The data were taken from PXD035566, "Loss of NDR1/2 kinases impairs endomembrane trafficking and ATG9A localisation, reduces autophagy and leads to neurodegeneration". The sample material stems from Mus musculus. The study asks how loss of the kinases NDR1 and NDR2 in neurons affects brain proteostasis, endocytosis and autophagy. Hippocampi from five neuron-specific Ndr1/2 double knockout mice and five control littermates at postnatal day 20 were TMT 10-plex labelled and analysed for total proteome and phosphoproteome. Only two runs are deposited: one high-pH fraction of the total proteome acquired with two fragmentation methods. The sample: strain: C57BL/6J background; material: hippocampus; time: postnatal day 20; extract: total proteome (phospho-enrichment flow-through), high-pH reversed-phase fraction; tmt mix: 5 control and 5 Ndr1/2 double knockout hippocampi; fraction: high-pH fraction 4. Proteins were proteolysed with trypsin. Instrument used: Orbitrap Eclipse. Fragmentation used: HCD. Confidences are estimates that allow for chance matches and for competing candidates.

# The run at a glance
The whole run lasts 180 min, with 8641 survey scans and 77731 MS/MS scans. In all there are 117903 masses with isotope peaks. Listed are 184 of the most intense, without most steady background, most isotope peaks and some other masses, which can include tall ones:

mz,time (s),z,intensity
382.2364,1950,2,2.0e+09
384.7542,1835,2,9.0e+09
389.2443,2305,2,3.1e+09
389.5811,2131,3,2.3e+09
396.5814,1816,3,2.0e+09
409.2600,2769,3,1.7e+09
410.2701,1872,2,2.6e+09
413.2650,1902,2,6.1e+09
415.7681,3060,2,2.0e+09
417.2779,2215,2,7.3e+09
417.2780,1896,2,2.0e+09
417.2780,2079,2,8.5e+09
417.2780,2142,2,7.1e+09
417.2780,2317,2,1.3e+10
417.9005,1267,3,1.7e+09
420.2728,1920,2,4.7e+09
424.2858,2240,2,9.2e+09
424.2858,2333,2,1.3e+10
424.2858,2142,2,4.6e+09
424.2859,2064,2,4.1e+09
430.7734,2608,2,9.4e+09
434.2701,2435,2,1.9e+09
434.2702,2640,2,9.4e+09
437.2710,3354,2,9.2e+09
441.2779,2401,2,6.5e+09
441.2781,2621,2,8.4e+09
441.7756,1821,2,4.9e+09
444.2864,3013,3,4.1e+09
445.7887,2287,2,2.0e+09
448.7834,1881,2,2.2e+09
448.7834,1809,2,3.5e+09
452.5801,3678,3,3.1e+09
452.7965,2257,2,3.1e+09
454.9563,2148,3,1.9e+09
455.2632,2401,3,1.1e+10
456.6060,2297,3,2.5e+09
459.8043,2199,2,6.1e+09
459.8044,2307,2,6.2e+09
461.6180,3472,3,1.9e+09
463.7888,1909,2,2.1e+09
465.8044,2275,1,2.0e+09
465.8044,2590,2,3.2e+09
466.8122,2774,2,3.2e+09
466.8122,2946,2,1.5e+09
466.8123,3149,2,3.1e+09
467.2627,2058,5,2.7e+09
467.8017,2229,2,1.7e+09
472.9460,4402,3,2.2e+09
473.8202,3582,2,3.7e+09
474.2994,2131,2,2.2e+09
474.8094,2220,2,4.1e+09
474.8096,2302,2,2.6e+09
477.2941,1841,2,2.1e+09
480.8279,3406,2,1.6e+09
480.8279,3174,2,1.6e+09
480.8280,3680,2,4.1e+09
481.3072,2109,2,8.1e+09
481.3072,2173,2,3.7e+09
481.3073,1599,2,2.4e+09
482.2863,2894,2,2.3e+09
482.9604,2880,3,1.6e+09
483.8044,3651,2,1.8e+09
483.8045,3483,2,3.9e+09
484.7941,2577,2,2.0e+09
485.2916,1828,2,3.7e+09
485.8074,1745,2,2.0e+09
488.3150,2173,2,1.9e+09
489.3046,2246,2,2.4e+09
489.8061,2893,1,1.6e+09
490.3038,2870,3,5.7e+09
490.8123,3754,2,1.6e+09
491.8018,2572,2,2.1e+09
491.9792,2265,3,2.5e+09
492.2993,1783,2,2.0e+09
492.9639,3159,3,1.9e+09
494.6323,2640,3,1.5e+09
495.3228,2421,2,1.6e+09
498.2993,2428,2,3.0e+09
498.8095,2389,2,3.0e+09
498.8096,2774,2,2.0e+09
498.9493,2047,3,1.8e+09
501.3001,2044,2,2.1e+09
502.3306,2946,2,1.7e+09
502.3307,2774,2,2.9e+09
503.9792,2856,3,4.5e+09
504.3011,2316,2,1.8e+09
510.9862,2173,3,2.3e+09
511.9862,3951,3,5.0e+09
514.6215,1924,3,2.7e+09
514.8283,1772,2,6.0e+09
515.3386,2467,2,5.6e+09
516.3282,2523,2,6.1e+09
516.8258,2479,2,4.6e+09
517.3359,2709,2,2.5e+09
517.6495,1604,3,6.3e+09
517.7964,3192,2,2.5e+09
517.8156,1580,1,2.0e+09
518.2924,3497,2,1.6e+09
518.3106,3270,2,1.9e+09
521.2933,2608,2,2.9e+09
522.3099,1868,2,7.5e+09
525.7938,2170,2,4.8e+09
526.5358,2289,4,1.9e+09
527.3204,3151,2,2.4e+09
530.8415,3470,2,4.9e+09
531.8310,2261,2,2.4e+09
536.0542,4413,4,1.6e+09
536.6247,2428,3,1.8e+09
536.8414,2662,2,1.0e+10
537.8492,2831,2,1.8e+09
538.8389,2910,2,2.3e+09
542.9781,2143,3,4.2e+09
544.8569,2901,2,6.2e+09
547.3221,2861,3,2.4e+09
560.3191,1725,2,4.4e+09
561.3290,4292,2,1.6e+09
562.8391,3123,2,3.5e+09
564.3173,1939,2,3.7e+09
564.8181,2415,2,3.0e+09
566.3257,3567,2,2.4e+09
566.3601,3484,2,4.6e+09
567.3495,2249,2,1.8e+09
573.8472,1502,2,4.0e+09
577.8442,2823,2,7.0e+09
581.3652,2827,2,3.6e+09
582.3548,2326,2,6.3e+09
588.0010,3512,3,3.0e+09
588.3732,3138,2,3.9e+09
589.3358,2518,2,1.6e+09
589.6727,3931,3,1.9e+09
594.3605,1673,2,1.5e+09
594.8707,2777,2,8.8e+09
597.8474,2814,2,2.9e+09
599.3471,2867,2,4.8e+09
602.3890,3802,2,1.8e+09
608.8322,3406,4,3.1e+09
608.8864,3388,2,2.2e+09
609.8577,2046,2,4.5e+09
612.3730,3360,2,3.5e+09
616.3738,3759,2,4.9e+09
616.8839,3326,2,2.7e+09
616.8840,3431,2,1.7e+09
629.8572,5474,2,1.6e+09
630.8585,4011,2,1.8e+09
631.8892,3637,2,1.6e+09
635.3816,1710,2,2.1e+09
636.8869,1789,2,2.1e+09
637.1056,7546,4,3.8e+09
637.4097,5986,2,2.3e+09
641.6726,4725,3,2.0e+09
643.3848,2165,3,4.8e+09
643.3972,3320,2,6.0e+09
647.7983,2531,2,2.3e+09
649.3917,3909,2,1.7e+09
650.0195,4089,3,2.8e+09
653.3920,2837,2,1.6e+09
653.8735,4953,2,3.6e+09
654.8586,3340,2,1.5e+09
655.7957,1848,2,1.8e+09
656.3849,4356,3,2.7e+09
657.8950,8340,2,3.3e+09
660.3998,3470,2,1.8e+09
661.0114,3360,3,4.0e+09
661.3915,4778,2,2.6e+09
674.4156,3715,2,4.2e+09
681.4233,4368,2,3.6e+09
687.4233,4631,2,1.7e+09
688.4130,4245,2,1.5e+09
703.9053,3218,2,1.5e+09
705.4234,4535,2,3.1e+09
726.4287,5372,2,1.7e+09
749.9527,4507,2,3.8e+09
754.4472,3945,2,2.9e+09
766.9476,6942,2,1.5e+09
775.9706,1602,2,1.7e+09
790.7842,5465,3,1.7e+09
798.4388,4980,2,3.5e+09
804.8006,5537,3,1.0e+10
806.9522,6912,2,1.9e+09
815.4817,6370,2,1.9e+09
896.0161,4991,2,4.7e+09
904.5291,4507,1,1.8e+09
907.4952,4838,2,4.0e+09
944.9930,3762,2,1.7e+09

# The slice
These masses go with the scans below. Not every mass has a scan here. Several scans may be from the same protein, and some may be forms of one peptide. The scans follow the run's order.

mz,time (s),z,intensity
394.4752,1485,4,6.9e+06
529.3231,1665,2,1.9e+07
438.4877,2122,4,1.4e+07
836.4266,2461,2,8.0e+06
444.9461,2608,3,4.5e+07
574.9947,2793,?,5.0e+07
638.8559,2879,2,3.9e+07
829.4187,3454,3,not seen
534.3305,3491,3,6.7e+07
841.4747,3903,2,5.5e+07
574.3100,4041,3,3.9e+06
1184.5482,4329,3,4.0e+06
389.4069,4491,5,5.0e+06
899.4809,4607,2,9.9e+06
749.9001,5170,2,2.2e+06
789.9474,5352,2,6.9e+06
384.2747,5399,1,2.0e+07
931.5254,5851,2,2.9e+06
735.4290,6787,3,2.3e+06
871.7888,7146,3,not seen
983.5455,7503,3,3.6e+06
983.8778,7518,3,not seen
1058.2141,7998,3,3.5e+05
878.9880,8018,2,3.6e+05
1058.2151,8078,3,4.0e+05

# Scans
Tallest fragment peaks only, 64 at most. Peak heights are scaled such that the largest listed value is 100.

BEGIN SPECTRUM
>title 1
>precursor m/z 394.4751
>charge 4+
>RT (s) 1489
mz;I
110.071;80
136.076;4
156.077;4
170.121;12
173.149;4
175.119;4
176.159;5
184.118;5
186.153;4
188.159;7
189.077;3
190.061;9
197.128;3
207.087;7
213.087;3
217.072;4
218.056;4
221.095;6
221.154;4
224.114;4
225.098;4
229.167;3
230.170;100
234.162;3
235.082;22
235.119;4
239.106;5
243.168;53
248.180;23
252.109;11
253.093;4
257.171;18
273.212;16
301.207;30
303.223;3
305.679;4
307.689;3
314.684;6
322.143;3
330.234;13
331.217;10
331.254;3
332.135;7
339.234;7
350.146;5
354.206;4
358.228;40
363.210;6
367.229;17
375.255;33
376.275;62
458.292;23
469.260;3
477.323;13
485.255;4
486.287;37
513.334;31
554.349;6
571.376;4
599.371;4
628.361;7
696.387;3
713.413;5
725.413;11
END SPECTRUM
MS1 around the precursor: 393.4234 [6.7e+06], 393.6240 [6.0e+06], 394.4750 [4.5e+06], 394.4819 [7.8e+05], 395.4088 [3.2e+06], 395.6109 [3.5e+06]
Peak annotations:
376.275  y1 +K[TMT6plex]
513.334  y2 +H
257.171  y2^2
628.361  y3 +D
314.684  y3^2
725.413  y4 +P
363.210  y4^2
301.207  b1 +[TMT6plex]-A
358.228  b2 +G
486.287  b3 +Q
599.371  b4 +I
713.413  b5 +N
305.679  y3-H2O^2
354.206  y4-H2O^2
469.260  b3-NH3
696.387  b5-NH3
273.212  a1
330.234  a2
458.292  a3
571.376  a4
213.087  int PD
224.114  int NH-CO
225.098  int DH-CO
235.119  int HP
252.109  int NH
253.093  int DH
350.146  int HPD
110.071  immonium H
230.170  whole tag
Suggested sequence: [TMT6plex]-AGQINHPDHK[TMT6plex], probability 99%

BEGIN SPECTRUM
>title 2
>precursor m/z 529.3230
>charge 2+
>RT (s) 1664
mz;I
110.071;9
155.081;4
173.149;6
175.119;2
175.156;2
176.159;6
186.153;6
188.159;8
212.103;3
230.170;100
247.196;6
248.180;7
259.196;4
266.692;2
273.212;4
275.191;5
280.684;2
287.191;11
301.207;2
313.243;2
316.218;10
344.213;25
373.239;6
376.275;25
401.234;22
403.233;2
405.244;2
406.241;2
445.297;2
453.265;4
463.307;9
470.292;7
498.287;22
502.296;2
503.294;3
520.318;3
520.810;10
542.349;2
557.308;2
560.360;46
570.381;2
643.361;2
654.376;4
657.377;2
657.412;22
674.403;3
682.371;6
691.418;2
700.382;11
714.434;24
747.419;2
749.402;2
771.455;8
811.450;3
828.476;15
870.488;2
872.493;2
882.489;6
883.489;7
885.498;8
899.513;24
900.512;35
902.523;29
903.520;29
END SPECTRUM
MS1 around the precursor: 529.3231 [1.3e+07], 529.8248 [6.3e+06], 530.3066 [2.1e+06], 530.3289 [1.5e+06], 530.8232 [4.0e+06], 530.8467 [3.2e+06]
Peak annotations:
376.275  y1 +K[TMT6plex]
463.307  y2 +S
560.360  y3 +P
657.412  y4 +P
714.434  y5 +G
771.455  y6 +G
287.191  b1 +[TMT6plex]-G
344.213  b2 +G
401.234  b3 +G
498.287  b4 +P
682.371  b6 +PS
445.297  y2-H2O
542.349  y3-H2O
259.196  a1
316.218  a2
373.239  a3
470.292  a4
654.376  a6
520.318  p-H2O^2
520.810  p-NH3^2
212.103  int GGP
230.170  whole tag
Suggested sequence: [TMT6plex]-GGGPPSK[TMT6plex], probability 99%

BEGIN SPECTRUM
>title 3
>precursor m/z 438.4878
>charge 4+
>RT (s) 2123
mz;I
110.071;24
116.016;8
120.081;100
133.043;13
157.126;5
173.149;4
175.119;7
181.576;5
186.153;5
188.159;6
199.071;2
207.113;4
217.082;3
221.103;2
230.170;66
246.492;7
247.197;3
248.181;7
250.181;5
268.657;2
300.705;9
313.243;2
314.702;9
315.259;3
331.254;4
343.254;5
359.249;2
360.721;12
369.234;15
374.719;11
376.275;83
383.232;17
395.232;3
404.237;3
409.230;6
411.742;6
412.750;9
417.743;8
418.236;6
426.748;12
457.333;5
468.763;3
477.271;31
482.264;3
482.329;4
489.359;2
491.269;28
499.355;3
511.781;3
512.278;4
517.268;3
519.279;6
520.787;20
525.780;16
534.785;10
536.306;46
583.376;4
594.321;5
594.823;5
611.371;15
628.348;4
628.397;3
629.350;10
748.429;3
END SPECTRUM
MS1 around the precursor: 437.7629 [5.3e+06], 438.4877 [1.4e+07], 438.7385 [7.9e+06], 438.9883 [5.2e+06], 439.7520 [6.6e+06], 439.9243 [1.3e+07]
Peak annotations:
376.275  y1 +K[TMT6plex]
536.306  y2 +C[Carbamidomethyl]
268.657  y2^2
343.254  b1 +[TMT6plex]-L
499.355  b2 +R
250.181  b2^2
628.397  b3 +E
314.702  b3^2
383.232  b4^2 +H
426.748  b5^2 +S
491.269  b6^2 +E
534.785  b7^2 +S
359.249  y1-NH3
519.279  y2-NH3
482.329  b2-NH3
611.371  b3-NH3
748.429  b4-NH3
374.719  b4-NH3^2
417.743  b5-H2O^2
418.236  b5-NH3^2
482.264  b6-H2O^2
525.780  b7-H2O^2
315.259  a1
199.071  int SE-H2O
217.082  int SE
110.071  immonium H
120.081  immonium F
133.043  immonium C(cam)
230.170  whole tag
Suggested sequence: [TMT6plex]-LREHSESFC[Carbamidomethyl]K[TMT6plex], probability 99%

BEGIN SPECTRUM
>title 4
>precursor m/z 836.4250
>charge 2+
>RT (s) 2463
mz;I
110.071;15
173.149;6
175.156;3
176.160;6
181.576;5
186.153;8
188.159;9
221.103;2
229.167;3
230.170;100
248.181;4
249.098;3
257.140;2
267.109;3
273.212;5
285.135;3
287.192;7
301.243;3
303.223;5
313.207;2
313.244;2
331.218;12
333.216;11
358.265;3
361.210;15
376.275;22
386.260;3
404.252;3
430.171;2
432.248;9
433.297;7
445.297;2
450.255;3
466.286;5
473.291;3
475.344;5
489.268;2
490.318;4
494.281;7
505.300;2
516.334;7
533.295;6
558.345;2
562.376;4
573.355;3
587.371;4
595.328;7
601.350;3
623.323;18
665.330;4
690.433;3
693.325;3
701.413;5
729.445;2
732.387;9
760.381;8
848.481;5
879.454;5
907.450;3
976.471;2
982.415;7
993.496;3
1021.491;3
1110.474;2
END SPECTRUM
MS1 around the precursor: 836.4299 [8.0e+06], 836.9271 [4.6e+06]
Peak annotations:
376.275  y1 +K[TMT6plex]
475.344  y2 +V
562.376  y3 +S
690.433  y4 +Q
361.210  b1 +[TMT6plex]-M
432.248  b2 +A
533.295  b3 +T
693.325  b4 +C[Carbamidomethyl]
982.415  b7 +SSD
1110.474  b8 +Q
358.265  y1-H2O
333.216  a1
404.252  a2
505.300  a3
665.330  a4
230.170  whole tag
Suggested sequence: [TMT6plex]-MATC[Carbamidomethyl]SSDQSVK[TMT6plex], probability 99%

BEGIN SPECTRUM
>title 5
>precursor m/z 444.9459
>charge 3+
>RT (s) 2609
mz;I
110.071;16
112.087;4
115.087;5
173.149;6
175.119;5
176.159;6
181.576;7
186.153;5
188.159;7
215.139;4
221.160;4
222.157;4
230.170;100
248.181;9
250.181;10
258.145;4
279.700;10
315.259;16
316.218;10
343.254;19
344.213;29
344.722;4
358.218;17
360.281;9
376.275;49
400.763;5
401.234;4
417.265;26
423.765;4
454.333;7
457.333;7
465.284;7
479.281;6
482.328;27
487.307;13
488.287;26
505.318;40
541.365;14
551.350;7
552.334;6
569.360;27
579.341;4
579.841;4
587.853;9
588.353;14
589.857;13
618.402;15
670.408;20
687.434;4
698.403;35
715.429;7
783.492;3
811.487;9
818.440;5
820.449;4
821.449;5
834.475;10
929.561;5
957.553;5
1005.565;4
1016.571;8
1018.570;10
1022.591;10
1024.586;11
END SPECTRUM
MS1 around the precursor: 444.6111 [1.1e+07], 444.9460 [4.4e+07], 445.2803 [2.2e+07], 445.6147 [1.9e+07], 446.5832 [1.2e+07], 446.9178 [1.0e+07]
Peak annotations:
376.275  y1 +K[TMT6plex]
505.318  y2 +E
618.402  y3 +L
834.475  y5 +SE
343.254  b1 +[TMT6plex]-I
250.181  b2^2 +R
715.429  b4 +SE
358.218  b4^2
957.553  b6 +LE
479.281  b6^2
487.307  y2-H2O
488.287  y2-NH3
482.328  b2-NH3
569.360  b3-NH3
698.403  b4-NH3
811.487  b5-NH3
315.259  a1
687.434  a4
929.561  a6
112.087  immonium R-NH3
230.170  whole tag
Suggested sequence: [TMT6plex]-IRSELEK[TMT6plex], probability 99%

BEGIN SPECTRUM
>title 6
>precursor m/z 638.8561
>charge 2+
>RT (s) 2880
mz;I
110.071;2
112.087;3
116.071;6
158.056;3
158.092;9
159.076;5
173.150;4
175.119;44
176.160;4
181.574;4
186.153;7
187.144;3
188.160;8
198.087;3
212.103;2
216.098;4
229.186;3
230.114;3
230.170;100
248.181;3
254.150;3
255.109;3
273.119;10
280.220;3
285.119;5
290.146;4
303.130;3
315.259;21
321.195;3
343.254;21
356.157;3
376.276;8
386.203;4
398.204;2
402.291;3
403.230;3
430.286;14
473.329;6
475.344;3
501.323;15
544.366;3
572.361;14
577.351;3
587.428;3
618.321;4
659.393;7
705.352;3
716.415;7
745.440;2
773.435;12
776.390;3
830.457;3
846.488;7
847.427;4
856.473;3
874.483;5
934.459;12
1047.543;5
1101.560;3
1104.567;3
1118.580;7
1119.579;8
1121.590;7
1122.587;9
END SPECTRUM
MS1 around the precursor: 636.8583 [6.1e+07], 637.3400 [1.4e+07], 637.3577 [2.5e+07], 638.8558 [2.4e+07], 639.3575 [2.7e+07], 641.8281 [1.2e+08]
Peak annotations:
175.119  y1 +R
290.146  y2 +D
403.230  y3 +L
618.321  y6 +GGT
705.352  y7 +S
776.390  y8 +A
847.427  y9 +A
934.459  y10 +S
343.254  b1 +[TMT6plex]-L
430.286  b2 +S
501.323  b3 +A
572.361  b4 +A
659.393  b5 +S
716.415  b6 +G
773.435  b7 +G
874.483  b8 +T
158.092  y1-NH3
273.119  y2-NH3
386.203  y3-NH3
856.473  b8-H2O
315.259  a1
402.291  a2
473.329  a3
544.366  a4
745.440  a7
846.488  a8
159.076  int SA
198.087  int ASG-H2O
212.103  int SAA-H2O
216.098  int ASG
230.114  int SAA
303.130  int SGGT
112.087  immonium R-NH3
230.170  whole tag
Suggested sequence: [TMT6plex]-LSAASGGTLDR, probability 99%

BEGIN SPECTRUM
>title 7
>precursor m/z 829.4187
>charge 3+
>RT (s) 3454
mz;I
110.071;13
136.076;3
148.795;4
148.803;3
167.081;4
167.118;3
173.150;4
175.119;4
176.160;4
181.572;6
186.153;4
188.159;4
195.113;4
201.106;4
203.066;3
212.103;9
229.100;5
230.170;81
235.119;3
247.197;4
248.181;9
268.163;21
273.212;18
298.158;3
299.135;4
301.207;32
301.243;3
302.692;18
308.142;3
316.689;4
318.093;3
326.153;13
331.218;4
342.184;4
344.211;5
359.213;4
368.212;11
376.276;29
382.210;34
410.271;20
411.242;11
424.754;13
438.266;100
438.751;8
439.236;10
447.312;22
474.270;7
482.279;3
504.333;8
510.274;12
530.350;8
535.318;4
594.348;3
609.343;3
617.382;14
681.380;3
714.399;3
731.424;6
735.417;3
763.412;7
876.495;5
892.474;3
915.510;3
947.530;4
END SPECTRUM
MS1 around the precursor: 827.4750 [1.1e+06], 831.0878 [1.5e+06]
Peak annotations:
376.276  y1 +K[TMT6plex]
447.312  y2 +A
594.348  y3 +M[Oxidation]
681.380  y4 +S
892.474  y6 +PN
301.207  b1 +[TMT6plex]-A
438.266  b2 +H
535.318  b3 +P
268.163  b3^2
316.689  b4^2 +P
763.412  b5 +M
382.210  b5^2
876.495  b6 +I
438.751  b6^2
947.530  b7 +A
474.270  b7^2
530.350  y3-CH4SO
617.382  y4-CH4SO
731.424  y5-CH4SO
915.510  y7-CH4SO
273.212  a1
410.271  a2
735.417  a5
167.118  int PP-CO
195.113  int PP
201.106  int PM-CO
203.066  int SD
212.103  int PN
229.100  int PM
235.119  int HP
299.135  int SPN
318.093  int SDD
326.153  int PPM
342.184  int PMI
439.236  int PPMI
510.274  int PPMIA
609.343  int PPMIAV
110.071  immonium H
230.170  whole tag
Suggested sequence: [TMT6plex]-AHPPMIAVGSDDSSPNSM[Oxidation]AK[TMT6plex], probability 99%

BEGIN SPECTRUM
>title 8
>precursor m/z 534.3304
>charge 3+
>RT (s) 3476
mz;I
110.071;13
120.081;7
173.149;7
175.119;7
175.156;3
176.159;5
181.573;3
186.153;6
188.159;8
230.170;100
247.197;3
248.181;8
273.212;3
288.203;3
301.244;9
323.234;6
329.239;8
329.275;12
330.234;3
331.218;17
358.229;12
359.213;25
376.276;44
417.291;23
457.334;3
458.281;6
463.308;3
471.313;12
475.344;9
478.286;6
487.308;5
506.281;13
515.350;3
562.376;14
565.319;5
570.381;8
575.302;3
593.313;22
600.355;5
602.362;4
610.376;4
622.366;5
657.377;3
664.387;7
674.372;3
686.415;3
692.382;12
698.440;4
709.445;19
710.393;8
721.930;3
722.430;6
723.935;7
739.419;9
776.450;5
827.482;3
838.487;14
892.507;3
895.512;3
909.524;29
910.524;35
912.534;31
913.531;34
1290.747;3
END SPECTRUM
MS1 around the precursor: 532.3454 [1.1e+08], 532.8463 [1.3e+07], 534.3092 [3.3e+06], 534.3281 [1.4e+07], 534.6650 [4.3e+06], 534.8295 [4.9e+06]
Peak annotations:
376.276  y1 +K[TMT6plex]
323.234  y3^2 +LR
358.229  b1 +[TMT6plex]-Q
471.313  b2 +L
570.381  b3 +V
698.440  b4 +Q
827.482  b5 +E
515.350  y2-NH3
330.234  a1
230.170  whole tag
Suggested sequence: [TMT6plex]-QLVQEELRK[TMT6plex], probability 90%

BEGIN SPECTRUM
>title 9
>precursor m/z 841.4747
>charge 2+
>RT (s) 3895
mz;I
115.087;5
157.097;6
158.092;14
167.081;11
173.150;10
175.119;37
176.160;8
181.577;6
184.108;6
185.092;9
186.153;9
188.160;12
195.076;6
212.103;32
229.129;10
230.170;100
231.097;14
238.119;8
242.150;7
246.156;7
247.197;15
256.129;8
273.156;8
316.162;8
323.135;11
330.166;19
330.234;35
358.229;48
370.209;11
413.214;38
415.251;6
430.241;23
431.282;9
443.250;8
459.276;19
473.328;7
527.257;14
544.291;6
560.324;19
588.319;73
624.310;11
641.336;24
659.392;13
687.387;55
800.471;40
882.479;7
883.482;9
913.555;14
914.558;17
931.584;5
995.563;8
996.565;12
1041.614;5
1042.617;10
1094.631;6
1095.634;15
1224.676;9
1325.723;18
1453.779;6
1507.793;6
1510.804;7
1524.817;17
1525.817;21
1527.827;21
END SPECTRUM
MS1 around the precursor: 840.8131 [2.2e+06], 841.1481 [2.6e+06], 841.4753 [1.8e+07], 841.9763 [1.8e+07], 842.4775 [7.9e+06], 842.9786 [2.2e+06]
Peak annotations:
175.119  y1 +R
246.156  y2 +A
430.241  y4 +PS
641.336  y6 +PN
882.479  y8 +LQ
995.563  y9 +L
1094.631  y10 +V
358.229  b1 +[TMT6plex]-Q
459.276  b2 +T
588.319  b3 +E
687.387  b4 +V
800.471  b5 +L
913.555  b6 +L
1041.614  b7 +Q
158.092  y1-NH3
229.129  y2-NH3
316.162  y3-NH3
413.214  y4-NH3
527.257  y5-NH3
624.310  y6-NH3
330.234  a1
431.282  a2
560.324  a3
659.392  a4
157.097  int PS-CO
167.081  int PS-H2O
184.108  int PN-CO
185.092  int PS
212.103  int PN
231.097  int TE
238.119  int PSA-H2O
242.150  int LQ
256.129  int PSA
330.166  int TEV
443.250  int TEVL
230.170  whole tag
914.558  b6 13C
Suggested sequence: [TMT6plex]-QTEVLLQPNPSAR, probability 99%

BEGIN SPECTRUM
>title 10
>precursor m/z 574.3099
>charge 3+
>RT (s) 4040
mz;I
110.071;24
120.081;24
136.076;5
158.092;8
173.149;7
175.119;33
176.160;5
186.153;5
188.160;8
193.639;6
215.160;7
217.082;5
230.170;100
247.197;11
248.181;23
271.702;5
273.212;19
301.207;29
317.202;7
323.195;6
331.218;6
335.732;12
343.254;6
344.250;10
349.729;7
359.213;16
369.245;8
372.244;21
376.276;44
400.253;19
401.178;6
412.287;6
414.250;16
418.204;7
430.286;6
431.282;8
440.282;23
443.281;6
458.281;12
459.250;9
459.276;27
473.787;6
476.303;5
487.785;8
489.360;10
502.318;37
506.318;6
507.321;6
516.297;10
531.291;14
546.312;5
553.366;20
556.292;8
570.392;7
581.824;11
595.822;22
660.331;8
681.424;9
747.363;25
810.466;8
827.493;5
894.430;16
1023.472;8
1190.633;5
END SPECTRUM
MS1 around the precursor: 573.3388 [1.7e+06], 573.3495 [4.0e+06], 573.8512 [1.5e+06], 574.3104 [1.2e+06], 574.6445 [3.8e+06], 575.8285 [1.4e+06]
Peak annotations:
175.119  y1 +R
418.204  y3 +NE
531.291  y4 +L
660.331  y5 +E
747.363  y6 +S
894.430  y7 +F
1023.472  y8 +E
193.639  b1^2 +[TMT6plex]-R
570.392  b3 +AL
349.729  b4^2 +Q
827.493  b5 +E
414.250  b5^2
487.785  b6^2 +F
1190.633  b8 +SE
595.822  b8^2
158.092  y1-NH3
401.178  y3-NH3
440.282  b2-NH3
553.366  b3-NH3
681.424  b4-NH3
810.466  b5-NH3
120.081  immonium F
230.170  whole tag
Suggested sequence: [TMT6plex]-RALQEFSELNER, probability 99%

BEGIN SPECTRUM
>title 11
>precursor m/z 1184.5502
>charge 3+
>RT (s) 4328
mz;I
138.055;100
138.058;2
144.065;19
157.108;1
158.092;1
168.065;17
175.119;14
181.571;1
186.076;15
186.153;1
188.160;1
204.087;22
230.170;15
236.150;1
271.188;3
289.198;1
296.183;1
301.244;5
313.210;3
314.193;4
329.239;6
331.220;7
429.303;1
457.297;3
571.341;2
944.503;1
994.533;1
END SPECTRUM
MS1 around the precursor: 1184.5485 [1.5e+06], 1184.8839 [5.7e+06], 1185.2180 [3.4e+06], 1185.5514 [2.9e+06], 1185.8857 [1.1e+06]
Peak annotations: -
Suggested sequence: no confident match

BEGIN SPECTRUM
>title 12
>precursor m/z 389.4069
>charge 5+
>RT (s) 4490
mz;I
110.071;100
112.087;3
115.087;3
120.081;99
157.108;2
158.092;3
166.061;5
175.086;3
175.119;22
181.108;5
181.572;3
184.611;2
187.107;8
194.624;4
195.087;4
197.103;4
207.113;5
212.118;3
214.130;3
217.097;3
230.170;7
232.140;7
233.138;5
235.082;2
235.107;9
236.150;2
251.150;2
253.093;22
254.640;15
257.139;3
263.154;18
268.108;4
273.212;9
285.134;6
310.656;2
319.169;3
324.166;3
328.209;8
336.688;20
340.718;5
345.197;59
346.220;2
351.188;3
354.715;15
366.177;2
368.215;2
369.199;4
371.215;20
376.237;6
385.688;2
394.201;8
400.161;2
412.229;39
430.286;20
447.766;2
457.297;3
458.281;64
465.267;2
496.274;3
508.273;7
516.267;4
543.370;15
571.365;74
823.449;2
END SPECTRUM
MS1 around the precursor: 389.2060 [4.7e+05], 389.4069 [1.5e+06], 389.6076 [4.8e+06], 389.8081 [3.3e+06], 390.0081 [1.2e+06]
Peak annotations:
175.119  y1 +R
194.624  y3^2 +GR
263.154  y4^2 +H
336.688  y5^2 +F
394.201  y6^2 +D
345.197  b1 +[TMT6plex]-D
458.281  b2 +L
571.365  b3 +I
354.715  b4^2 +H
823.449  b5 +D
412.229  b5^2
157.108  y1-H2O
158.092  y1-NH3
371.215  y3-NH3
508.273  y4-NH3
254.640  y4-NH3^2
385.688  y6-NH3^2
496.274  b7-H2O^2
430.286  a2
543.370  a3
187.107  int VS
195.087  int HG
207.113  int SF-CO
214.130  int GR
217.097  int SF-H2O
235.107  int SF
251.150  int IH
253.093  int HD
257.139  int FH-CO
285.134  int FH
351.188  int HGR
366.177  int IHD
400.161  int DFH
110.071  immonium H
112.087  immonium R-NH3
120.081  immonium F
230.170  whole tag
Suggested sequence: [TMT6plex]-DLIHDVSFDFHGRR, probability 99%

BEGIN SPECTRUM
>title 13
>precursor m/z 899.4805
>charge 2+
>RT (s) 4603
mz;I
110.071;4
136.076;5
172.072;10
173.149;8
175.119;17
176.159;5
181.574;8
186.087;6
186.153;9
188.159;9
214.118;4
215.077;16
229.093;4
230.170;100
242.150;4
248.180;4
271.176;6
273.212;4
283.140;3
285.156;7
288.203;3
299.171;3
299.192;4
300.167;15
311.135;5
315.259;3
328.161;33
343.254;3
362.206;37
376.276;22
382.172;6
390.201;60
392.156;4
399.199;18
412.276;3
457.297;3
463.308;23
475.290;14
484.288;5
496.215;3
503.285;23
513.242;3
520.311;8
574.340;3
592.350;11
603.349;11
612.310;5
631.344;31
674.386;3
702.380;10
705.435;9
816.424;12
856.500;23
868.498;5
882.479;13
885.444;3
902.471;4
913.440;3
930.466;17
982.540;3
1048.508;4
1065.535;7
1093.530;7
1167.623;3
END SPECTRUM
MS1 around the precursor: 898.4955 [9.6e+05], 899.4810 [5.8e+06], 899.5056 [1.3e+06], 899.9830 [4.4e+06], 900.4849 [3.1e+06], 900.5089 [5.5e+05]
Peak annotations:
376.276  y1 +K[TMT6plex]
463.308  y2 +S
592.350  y3 +E
705.435  y4 +L
868.498  y5 +Y
982.540  y6 +N
1167.623  y8 +AN
390.201  b1 +[TMT6plex]-C[Carbamidomethyl]
503.285  b2 +L
631.344  b3 +Q
702.380  b4 +A
816.424  b5 +N
930.466  b6 +N
1093.530  b7 +Y
574.340  y3-H2O
913.440  b6-NH3
362.206  a1
475.290  a2
603.349  a3
674.386  a4
902.471  a6
1065.535  a7
186.087  int AN
229.093  int NN
242.150  int LQ
392.156  int NNY
136.076  immonium Y
230.170  whole tag
Suggested sequence: [TMT6plex]-C[Carbamidomethyl]LQANNYLESK[TMT6plex], probability 99%

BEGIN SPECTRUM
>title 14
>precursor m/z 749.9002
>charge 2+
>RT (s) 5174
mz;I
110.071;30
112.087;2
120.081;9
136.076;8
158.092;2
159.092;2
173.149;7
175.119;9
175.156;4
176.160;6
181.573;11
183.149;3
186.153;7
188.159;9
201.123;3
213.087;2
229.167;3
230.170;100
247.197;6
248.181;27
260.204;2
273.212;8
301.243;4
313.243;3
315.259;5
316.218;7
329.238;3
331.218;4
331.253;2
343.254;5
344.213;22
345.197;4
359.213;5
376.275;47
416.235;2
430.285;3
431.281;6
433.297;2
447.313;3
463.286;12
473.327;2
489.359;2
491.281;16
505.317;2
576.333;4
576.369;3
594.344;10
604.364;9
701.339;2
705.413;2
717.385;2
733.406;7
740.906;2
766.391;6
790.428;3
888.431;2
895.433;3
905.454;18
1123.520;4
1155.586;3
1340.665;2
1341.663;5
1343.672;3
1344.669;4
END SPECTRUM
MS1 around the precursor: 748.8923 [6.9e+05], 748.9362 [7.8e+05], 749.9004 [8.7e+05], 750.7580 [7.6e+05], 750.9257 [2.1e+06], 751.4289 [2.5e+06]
Peak annotations:
376.275  y1 +K[TMT6plex]
594.344  y2 +W[Dioxidation]
766.391  y4 +GD
895.433  y5 +E
1155.586  y7 +FL
344.213  b1 +[TMT6plex]-N
491.281  b2 +F
604.364  b3 +L
733.406  b4 +E
790.428  b5 +G
905.454  b6 +D
1123.520  b7 +W[Dioxidation]
576.333  y2-H2O
888.431  b6-NH3
316.218  a1
463.286  a2
576.369  a3
705.413  a4
120.081  immonium F
159.092  immonium W
230.170  whole tag
Suggested sequence: [TMT6plex]-NFLEGDW[Dioxidation]K[TMT6plex], probability 90%

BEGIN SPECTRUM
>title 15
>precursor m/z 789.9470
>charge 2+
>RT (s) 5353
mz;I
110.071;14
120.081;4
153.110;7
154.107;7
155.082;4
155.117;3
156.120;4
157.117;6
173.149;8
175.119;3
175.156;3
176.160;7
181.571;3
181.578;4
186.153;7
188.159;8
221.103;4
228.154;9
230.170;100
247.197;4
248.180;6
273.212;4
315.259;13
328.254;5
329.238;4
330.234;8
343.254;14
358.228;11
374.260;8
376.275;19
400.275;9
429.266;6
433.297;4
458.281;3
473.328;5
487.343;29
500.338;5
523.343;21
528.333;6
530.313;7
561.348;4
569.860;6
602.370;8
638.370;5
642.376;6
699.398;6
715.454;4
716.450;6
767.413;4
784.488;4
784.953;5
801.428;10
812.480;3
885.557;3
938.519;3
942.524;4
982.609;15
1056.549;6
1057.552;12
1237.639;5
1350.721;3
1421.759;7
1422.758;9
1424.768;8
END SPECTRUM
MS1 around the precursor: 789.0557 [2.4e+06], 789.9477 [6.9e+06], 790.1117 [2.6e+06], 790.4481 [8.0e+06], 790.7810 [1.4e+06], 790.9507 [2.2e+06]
Peak annotations:
376.275  y1 +K[TMT6plex]
523.343  y2 +F
638.370  y3 +D
767.413  y4 +E
343.254  b1 +[TMT6plex]-L
400.275  b2 +G
528.333  b3 +Q
642.376  b4 +N
699.398  b5 +G
812.480  b6 +I
1056.549  b8 +ED
315.259  a1
500.338  a3
784.488  a6
120.081  immonium F
230.170  whole tag
Suggested sequence: [TMT6plex]-LGQNGIEDFK[TMT6plex], probability 99%

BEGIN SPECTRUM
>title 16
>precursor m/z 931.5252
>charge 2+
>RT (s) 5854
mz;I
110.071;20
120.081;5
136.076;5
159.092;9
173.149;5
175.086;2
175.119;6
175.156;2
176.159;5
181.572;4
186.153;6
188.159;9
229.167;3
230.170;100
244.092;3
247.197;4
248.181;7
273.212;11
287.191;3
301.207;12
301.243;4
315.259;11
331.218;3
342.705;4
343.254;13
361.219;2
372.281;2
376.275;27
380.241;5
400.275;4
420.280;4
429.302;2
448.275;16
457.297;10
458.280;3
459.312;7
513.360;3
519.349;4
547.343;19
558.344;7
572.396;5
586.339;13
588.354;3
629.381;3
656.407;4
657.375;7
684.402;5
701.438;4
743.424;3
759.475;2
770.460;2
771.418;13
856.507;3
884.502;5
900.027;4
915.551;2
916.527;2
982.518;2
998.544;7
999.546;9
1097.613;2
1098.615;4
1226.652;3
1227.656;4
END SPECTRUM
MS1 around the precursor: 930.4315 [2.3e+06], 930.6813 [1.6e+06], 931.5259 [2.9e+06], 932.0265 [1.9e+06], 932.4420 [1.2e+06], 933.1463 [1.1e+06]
Peak annotations:
376.275  y1 +K[TMT6plex]
343.254  b1 +[TMT6plex]-L
457.297  b2 +N
586.339  b3 +E
657.375  b4 +A
771.418  b5 +N
884.502  b6 +L
998.544  b7 +N
1097.613  b8 +V
1226.652  b9 +E
459.312  y2-CH4SO
572.396  y3-CH4SO
701.438  y4-CH4SO
315.259  a1
429.302  a2
558.344  a3
629.381  a4
743.424  a5
856.507  a6
230.170  whole tag
1227.656  b9 13C
Suggested sequence: [TMT6plex]-LNEANLNVELM[Oxidation]K[TMT6plex], probability 99%

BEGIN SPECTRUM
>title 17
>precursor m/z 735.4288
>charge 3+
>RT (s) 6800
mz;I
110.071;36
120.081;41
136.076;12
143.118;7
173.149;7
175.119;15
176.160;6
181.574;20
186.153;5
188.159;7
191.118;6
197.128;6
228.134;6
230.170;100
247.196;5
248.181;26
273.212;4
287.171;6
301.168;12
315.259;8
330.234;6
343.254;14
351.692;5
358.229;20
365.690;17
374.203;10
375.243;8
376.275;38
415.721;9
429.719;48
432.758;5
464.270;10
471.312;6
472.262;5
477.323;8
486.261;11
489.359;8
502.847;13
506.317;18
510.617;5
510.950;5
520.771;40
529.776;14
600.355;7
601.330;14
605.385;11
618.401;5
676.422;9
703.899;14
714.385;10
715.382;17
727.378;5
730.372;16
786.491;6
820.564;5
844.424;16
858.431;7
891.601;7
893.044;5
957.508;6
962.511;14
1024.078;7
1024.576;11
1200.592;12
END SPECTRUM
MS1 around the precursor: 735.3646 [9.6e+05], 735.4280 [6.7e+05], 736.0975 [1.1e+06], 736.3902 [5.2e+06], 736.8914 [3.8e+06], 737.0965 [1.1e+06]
Peak annotations:
376.275  y1 +K[TMT6plex]
820.564  y3 +SK[TMT6plex]
891.601  y4 +A
502.847  y5^2 +L
358.229  b1 +[TMT6plex]-Q
471.312  b2 +L
600.355  b3 +E
715.382  b4 +D
844.424  b5 +E
957.508  b6 +L
1200.592  b8 +QD
330.234  a1
230.170  whole tag
Suggested sequence: [TMT6plex]-QLEDELQDLASK[TMT6plex]K[TMT6plex], probability 99%

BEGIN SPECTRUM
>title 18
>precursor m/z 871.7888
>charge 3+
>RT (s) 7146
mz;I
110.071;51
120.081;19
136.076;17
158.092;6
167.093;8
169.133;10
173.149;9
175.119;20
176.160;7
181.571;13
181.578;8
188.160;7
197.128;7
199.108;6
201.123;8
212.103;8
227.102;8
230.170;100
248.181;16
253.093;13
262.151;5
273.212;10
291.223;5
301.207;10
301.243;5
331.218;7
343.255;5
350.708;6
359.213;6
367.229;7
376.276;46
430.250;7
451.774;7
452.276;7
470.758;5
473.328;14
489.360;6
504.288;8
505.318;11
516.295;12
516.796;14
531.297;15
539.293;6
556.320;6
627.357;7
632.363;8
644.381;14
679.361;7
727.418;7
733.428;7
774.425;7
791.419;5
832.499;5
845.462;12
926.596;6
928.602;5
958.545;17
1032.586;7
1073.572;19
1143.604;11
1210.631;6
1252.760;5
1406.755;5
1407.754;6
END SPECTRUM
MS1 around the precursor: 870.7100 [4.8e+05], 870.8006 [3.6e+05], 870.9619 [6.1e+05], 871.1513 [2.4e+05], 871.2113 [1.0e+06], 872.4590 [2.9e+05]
Peak annotations:
175.119  y1 +R
556.320  y5
627.357  y6 +A
774.425  y7 +F
845.462  y8 +A
958.545  y9 +I
1073.572  y10 +D
1210.631  y11 +H
1406.755  y13 +PV
301.207  b1 +[TMT6plex]-A
430.250  b2 +E
531.297  b3 +T
644.381  b4 +L
791.419  b5 +M[Oxidation]
158.092  y1-NH3
539.293  y5-NH3
727.418  b5-CH4SO
1143.604  b9-CH4SO
273.212  a1
110.071  immonium H
120.081  immonium F
230.170  whole tag
1407.754  y13 13C
Suggested sequence: [TMT6plex]-AETLM[Oxidation]TVTDPVHDIAFAPNLGR, probability 99%

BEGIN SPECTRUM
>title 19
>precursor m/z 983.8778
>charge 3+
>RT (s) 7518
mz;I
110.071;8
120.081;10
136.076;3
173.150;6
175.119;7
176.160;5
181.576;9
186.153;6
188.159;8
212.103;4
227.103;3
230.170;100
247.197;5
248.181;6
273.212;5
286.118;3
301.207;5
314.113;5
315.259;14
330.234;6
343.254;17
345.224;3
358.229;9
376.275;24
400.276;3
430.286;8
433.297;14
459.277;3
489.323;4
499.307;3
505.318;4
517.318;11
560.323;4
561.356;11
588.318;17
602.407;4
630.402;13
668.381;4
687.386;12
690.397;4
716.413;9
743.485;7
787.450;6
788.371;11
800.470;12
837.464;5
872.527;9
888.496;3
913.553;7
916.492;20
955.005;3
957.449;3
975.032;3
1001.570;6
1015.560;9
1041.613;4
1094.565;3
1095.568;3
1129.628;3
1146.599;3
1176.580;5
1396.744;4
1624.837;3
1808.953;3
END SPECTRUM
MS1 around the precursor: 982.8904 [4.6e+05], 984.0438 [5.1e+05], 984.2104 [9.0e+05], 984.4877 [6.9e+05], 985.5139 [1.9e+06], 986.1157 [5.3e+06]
Peak annotations:
376.275  y1 +K[TMT6plex]
505.318  y2 +E
668.381  y3 +Y
358.229  b1 +[TMT6plex]-Q
459.277  b2 +T
588.318  b3 +E
687.386  b4 +V
800.470  b5 +L
913.553  b6 +L
1041.613  b7 +Q
330.234  a1
560.323  a3
120.081  immonium F
136.076  immonium Y
230.170  whole tag
Suggested sequence: [TMT6plex]-QTEVLLQPNPSARVEEFLYEK[TMT6plex] at M+1, probability 98%

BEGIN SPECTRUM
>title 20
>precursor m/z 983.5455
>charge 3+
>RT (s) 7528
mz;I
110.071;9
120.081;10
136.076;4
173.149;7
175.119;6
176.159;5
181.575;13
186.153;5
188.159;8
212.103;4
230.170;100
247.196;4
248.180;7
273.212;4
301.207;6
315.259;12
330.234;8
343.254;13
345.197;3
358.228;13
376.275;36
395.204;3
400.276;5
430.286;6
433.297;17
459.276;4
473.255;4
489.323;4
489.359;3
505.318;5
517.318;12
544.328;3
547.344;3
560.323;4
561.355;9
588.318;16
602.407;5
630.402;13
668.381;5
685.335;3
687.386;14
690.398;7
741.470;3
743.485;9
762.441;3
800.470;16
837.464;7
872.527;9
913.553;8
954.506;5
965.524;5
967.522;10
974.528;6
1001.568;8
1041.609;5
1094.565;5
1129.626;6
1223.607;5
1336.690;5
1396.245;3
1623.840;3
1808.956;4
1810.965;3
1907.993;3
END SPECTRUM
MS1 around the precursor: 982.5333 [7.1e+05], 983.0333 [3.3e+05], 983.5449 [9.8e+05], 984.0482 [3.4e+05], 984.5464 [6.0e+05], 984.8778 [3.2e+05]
Relative to scan 9, the neutral mass is about 1266.68 Da heavier. The peaks in common include scan 9's b1, b2, b3, b4, b5, b6 and b7. Moved by the same mass: scan 9's y6 to 1907.993 (y14 here).
Peak annotations:
376.275  y1 +K[TMT6plex]
505.318  y2 +E
668.381  y3 +Y
1810.965  y13
1907.993  y14 +P
954.506  y14^2
358.228  b1 +[TMT6plex]-Q
459.276  b2 +T
588.318  b3 +E
687.386  b4 +V
800.470  b5 +L
913.553  b6 +L
1041.609  b7 +Q
330.234  a1
560.323  a3
120.081  immonium F
136.076  immonium Y
230.170  whole tag
Suggested sequence: [TMT6plex]-QTEVLLQPNPSARVEEFLYEK[TMT6plex], probability 99%

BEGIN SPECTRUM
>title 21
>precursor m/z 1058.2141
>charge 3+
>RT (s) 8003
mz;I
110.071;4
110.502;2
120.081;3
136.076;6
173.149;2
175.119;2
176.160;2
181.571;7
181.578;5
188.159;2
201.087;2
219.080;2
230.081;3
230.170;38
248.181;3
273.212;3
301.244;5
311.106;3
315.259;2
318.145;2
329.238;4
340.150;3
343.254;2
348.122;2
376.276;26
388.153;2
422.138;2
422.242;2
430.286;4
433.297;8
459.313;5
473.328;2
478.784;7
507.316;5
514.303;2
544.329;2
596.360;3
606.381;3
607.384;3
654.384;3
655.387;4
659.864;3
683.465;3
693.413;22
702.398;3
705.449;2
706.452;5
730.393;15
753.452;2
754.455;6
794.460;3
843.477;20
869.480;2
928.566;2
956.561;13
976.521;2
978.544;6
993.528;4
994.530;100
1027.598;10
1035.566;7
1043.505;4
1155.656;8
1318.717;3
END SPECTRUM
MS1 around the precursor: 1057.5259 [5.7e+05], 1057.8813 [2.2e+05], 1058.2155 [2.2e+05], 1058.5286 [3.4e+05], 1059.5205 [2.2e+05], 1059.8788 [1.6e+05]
Peak annotations:
376.276  y1 +K[TMT6plex]
433.297  y2 +G
596.360  y3 +Y
693.413  y4 +P
794.460  y5 +T
978.544  y7 +PS
1035.566  y8 +G
329.238  b1 +[TMT6plex]-V
430.286  b2 +T
544.329  b3 +N
730.393  b5 +GE
843.477  b6 +L
956.561  b7 +L
1027.598  b8 +A
1155.656  b9 +Q
1318.717  b10 +Y
301.244  a1
702.398  a5
928.566  a7
318.145  int PYG
348.122  int M[Oxidation]AE
136.076  immonium Y
230.170  whole tag
Suggested sequence: [TMT6plex]-VTNGELLAQYM[Oxidation]AEAASELGPSTPYGK[TMT6plex] at M+1, probability 99%

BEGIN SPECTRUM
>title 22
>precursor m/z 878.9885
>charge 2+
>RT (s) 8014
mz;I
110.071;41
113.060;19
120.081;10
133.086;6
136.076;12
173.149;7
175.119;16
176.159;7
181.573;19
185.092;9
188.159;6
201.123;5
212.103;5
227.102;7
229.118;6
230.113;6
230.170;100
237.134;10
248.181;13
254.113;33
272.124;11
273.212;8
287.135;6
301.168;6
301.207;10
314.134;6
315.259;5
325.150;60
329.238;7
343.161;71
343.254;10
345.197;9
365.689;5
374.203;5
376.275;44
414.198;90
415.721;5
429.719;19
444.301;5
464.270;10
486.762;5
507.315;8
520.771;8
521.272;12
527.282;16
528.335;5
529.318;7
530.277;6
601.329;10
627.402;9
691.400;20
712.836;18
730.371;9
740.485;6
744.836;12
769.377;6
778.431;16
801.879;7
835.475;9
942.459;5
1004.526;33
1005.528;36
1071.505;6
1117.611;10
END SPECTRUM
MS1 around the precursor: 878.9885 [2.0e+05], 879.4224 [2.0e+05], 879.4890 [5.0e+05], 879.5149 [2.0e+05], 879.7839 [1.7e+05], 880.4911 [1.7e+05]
Peak annotations:
376.275  y1 +K[TMT6plex]
507.315  y2 +M
691.400  y4 +PS
778.431  y5 +S
1004.526  y7 +PE
1117.611  y8 +L
185.092  b2 +[Acetyl]-AA
272.124  b3 +S
343.161  b4 +A
414.198  b5 +A
527.282  b6 +L
254.113  b3-H2O
325.150  b4-H2O
212.103  int ASA-H2O
227.102  int PE
230.113  int ASA
314.134  int PES
230.170  whole tag
1005.528  y7 13C
Suggested sequence: [Acetyl]-AASAALILPESPSMK[TMT6plex], probability 99%

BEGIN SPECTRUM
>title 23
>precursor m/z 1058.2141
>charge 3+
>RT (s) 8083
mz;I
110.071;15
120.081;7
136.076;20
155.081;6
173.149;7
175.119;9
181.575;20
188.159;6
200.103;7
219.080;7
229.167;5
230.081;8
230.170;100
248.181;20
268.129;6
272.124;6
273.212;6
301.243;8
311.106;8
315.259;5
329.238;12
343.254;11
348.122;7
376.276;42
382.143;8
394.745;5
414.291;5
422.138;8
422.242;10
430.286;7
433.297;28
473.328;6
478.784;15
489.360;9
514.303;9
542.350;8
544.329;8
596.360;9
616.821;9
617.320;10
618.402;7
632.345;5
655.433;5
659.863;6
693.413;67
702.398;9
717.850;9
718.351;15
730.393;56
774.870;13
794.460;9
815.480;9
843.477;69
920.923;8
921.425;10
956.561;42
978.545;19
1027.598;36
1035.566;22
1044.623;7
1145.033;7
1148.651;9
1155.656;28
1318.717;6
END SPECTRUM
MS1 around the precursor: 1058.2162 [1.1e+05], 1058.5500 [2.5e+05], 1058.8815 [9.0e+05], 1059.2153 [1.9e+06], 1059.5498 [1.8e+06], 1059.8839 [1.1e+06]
Peak annotations:
376.276  y1 +K[TMT6plex]
433.297  y2 +G
596.360  y3 +Y
693.413  y4 +P
794.460  y5 +T
978.545  y7 +PS
1035.566  y8 +G
1148.651  y9 +L
329.238  b1 +[TMT6plex]-V
430.286  b2 +T
544.329  b3 +N
730.393  b5 +GE
843.477  b6 +L
956.561  b7 +L
1027.598  b8 +A
1155.656  b9 +Q
1318.717  b10 +Y
301.243  a1
702.398  a5
815.480  a6
155.081  int GP
200.103  int AQ
219.080  int M[Oxidation]A
272.124  int AEA
311.106  int YM[Oxidation]
348.122  int M[Oxidation]AE
382.143  int YM[Oxidation]A
136.076  immonium Y
230.170  whole tag
Suggested sequence: [TMT6plex]-VTNGELLAQYM[Oxidation]AEAASELGPSTPYGK[TMT6plex] at M+1, probability 99%

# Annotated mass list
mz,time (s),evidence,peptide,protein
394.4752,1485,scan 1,[TMT6plex]-AGQINHPDHK[TMT6plex],Scyl1
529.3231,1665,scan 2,[TMT6plex]-GGGPPSK[TMT6plex],Scyl1
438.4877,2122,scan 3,[TMT6plex]-LREHSESFC[Carbamidomethyl]K[TMT6plex],Cdc42bpb
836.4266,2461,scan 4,[TMT6plex]-MATC[Carbamidomethyl]SSDQSVK[TMT6plex],Seh1l
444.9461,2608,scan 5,[TMT6plex]-IRSELEK[TMT6plex],Cdc42bpb
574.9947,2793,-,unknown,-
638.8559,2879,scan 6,[TMT6plex]-LSAASGGTLDR,Olfm1
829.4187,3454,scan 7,[TMT6plex]-AHPPMIAVGSDDSSPNSM[Oxidation]AK[TMT6plex],Seh1l
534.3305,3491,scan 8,[TMT6plex]-QLVQEELRK[TMT6plex],Cdc42bpb
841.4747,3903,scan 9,[TMT6plex]-QTEVLLQPNPSAR,Sh3glb2
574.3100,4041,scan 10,[TMT6plex]-RALQEFSELNER,Cdc42bpb
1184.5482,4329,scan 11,unknown,-
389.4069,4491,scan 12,[TMT6plex]-DLIHDVSFDFHGRR,Seh1l
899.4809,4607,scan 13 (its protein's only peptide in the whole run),[TMT6plex]-C[Carbamidomethyl]LQANNYLESK[TMT6plex],Cmc4 (rests on one peptide)
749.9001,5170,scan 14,[TMT6plex]-NFLEGDW[Dioxidation]K[TMT6plex],Sh3glb2
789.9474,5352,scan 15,[TMT6plex]-LGQNGIEDFK[TMT6plex],Cdc42bpb (or a close relative)
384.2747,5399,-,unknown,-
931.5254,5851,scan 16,[TMT6plex]-LNEANLNVELM[Oxidation]K[TMT6plex],Scyl1
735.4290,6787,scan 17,[TMT6plex]-QLEDELQDLASK[TMT6plex]K[TMT6plex],Cdc42bpb
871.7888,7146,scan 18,[TMT6plex]-AETLM[Oxidation]TVTDPVHDIAFAPNLGR,Seh1l
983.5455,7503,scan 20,[TMT6plex]-QTEVLLQPNPSARVEEFLYEK[TMT6plex],Sh3glb2
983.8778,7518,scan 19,[TMT6plex]-QTEVLLQPNPSARVEEFLYEK[TMT6plex] at M+1,Sh3glb2
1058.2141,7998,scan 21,[TMT6plex]-VTNGELLAQYM[Oxidation]AEAASELGPSTPYGK[TMT6plex] at M+1,Sh3glb2
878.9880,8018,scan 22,[Acetyl]-AASAALILPESPSMK[TMT6plex],Commd10
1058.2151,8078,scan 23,[TMT6plex]-VTNGELLAQYM[Oxidation]AEAASELGPSTPYGK[TMT6plex] at M+1,Sh3glb2

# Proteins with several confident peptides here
- Scans 1, 2 and 16: 3 peptides of N-terminal kinase-like protein (Scyl1, Q9EQC5). These scans cover residues 170-176, 419-430 and 674-683 of its 806 residues.
- Scans 3, 5, 8, 10, 15 and 17: 6 peptides of Serine/threonine-protein kinase MRCK beta (Cdc42bpb, Q7TT50). These scans cover residues 328-337, 572-583, 646-655, 686-692, 796-808 and 891-899 of its 1713 residues. 1 of the peptides could also come from a close relative.
- Scans 4, 7, 12 and 18: 4 peptides of Nucleoporin SEH1 (Seh1l, Q8R2U0). These scans cover residues 13-37, 177-196 and 212-233 of its 360 residues.
- Scans 9, 14, 19, 20, 21 and 23: 4 peptides of Endophilin-B2 (Sh3glb2, Q8R3V5). These scans cover residues 59-79, 88-113 and 146-153 of its 400 residues.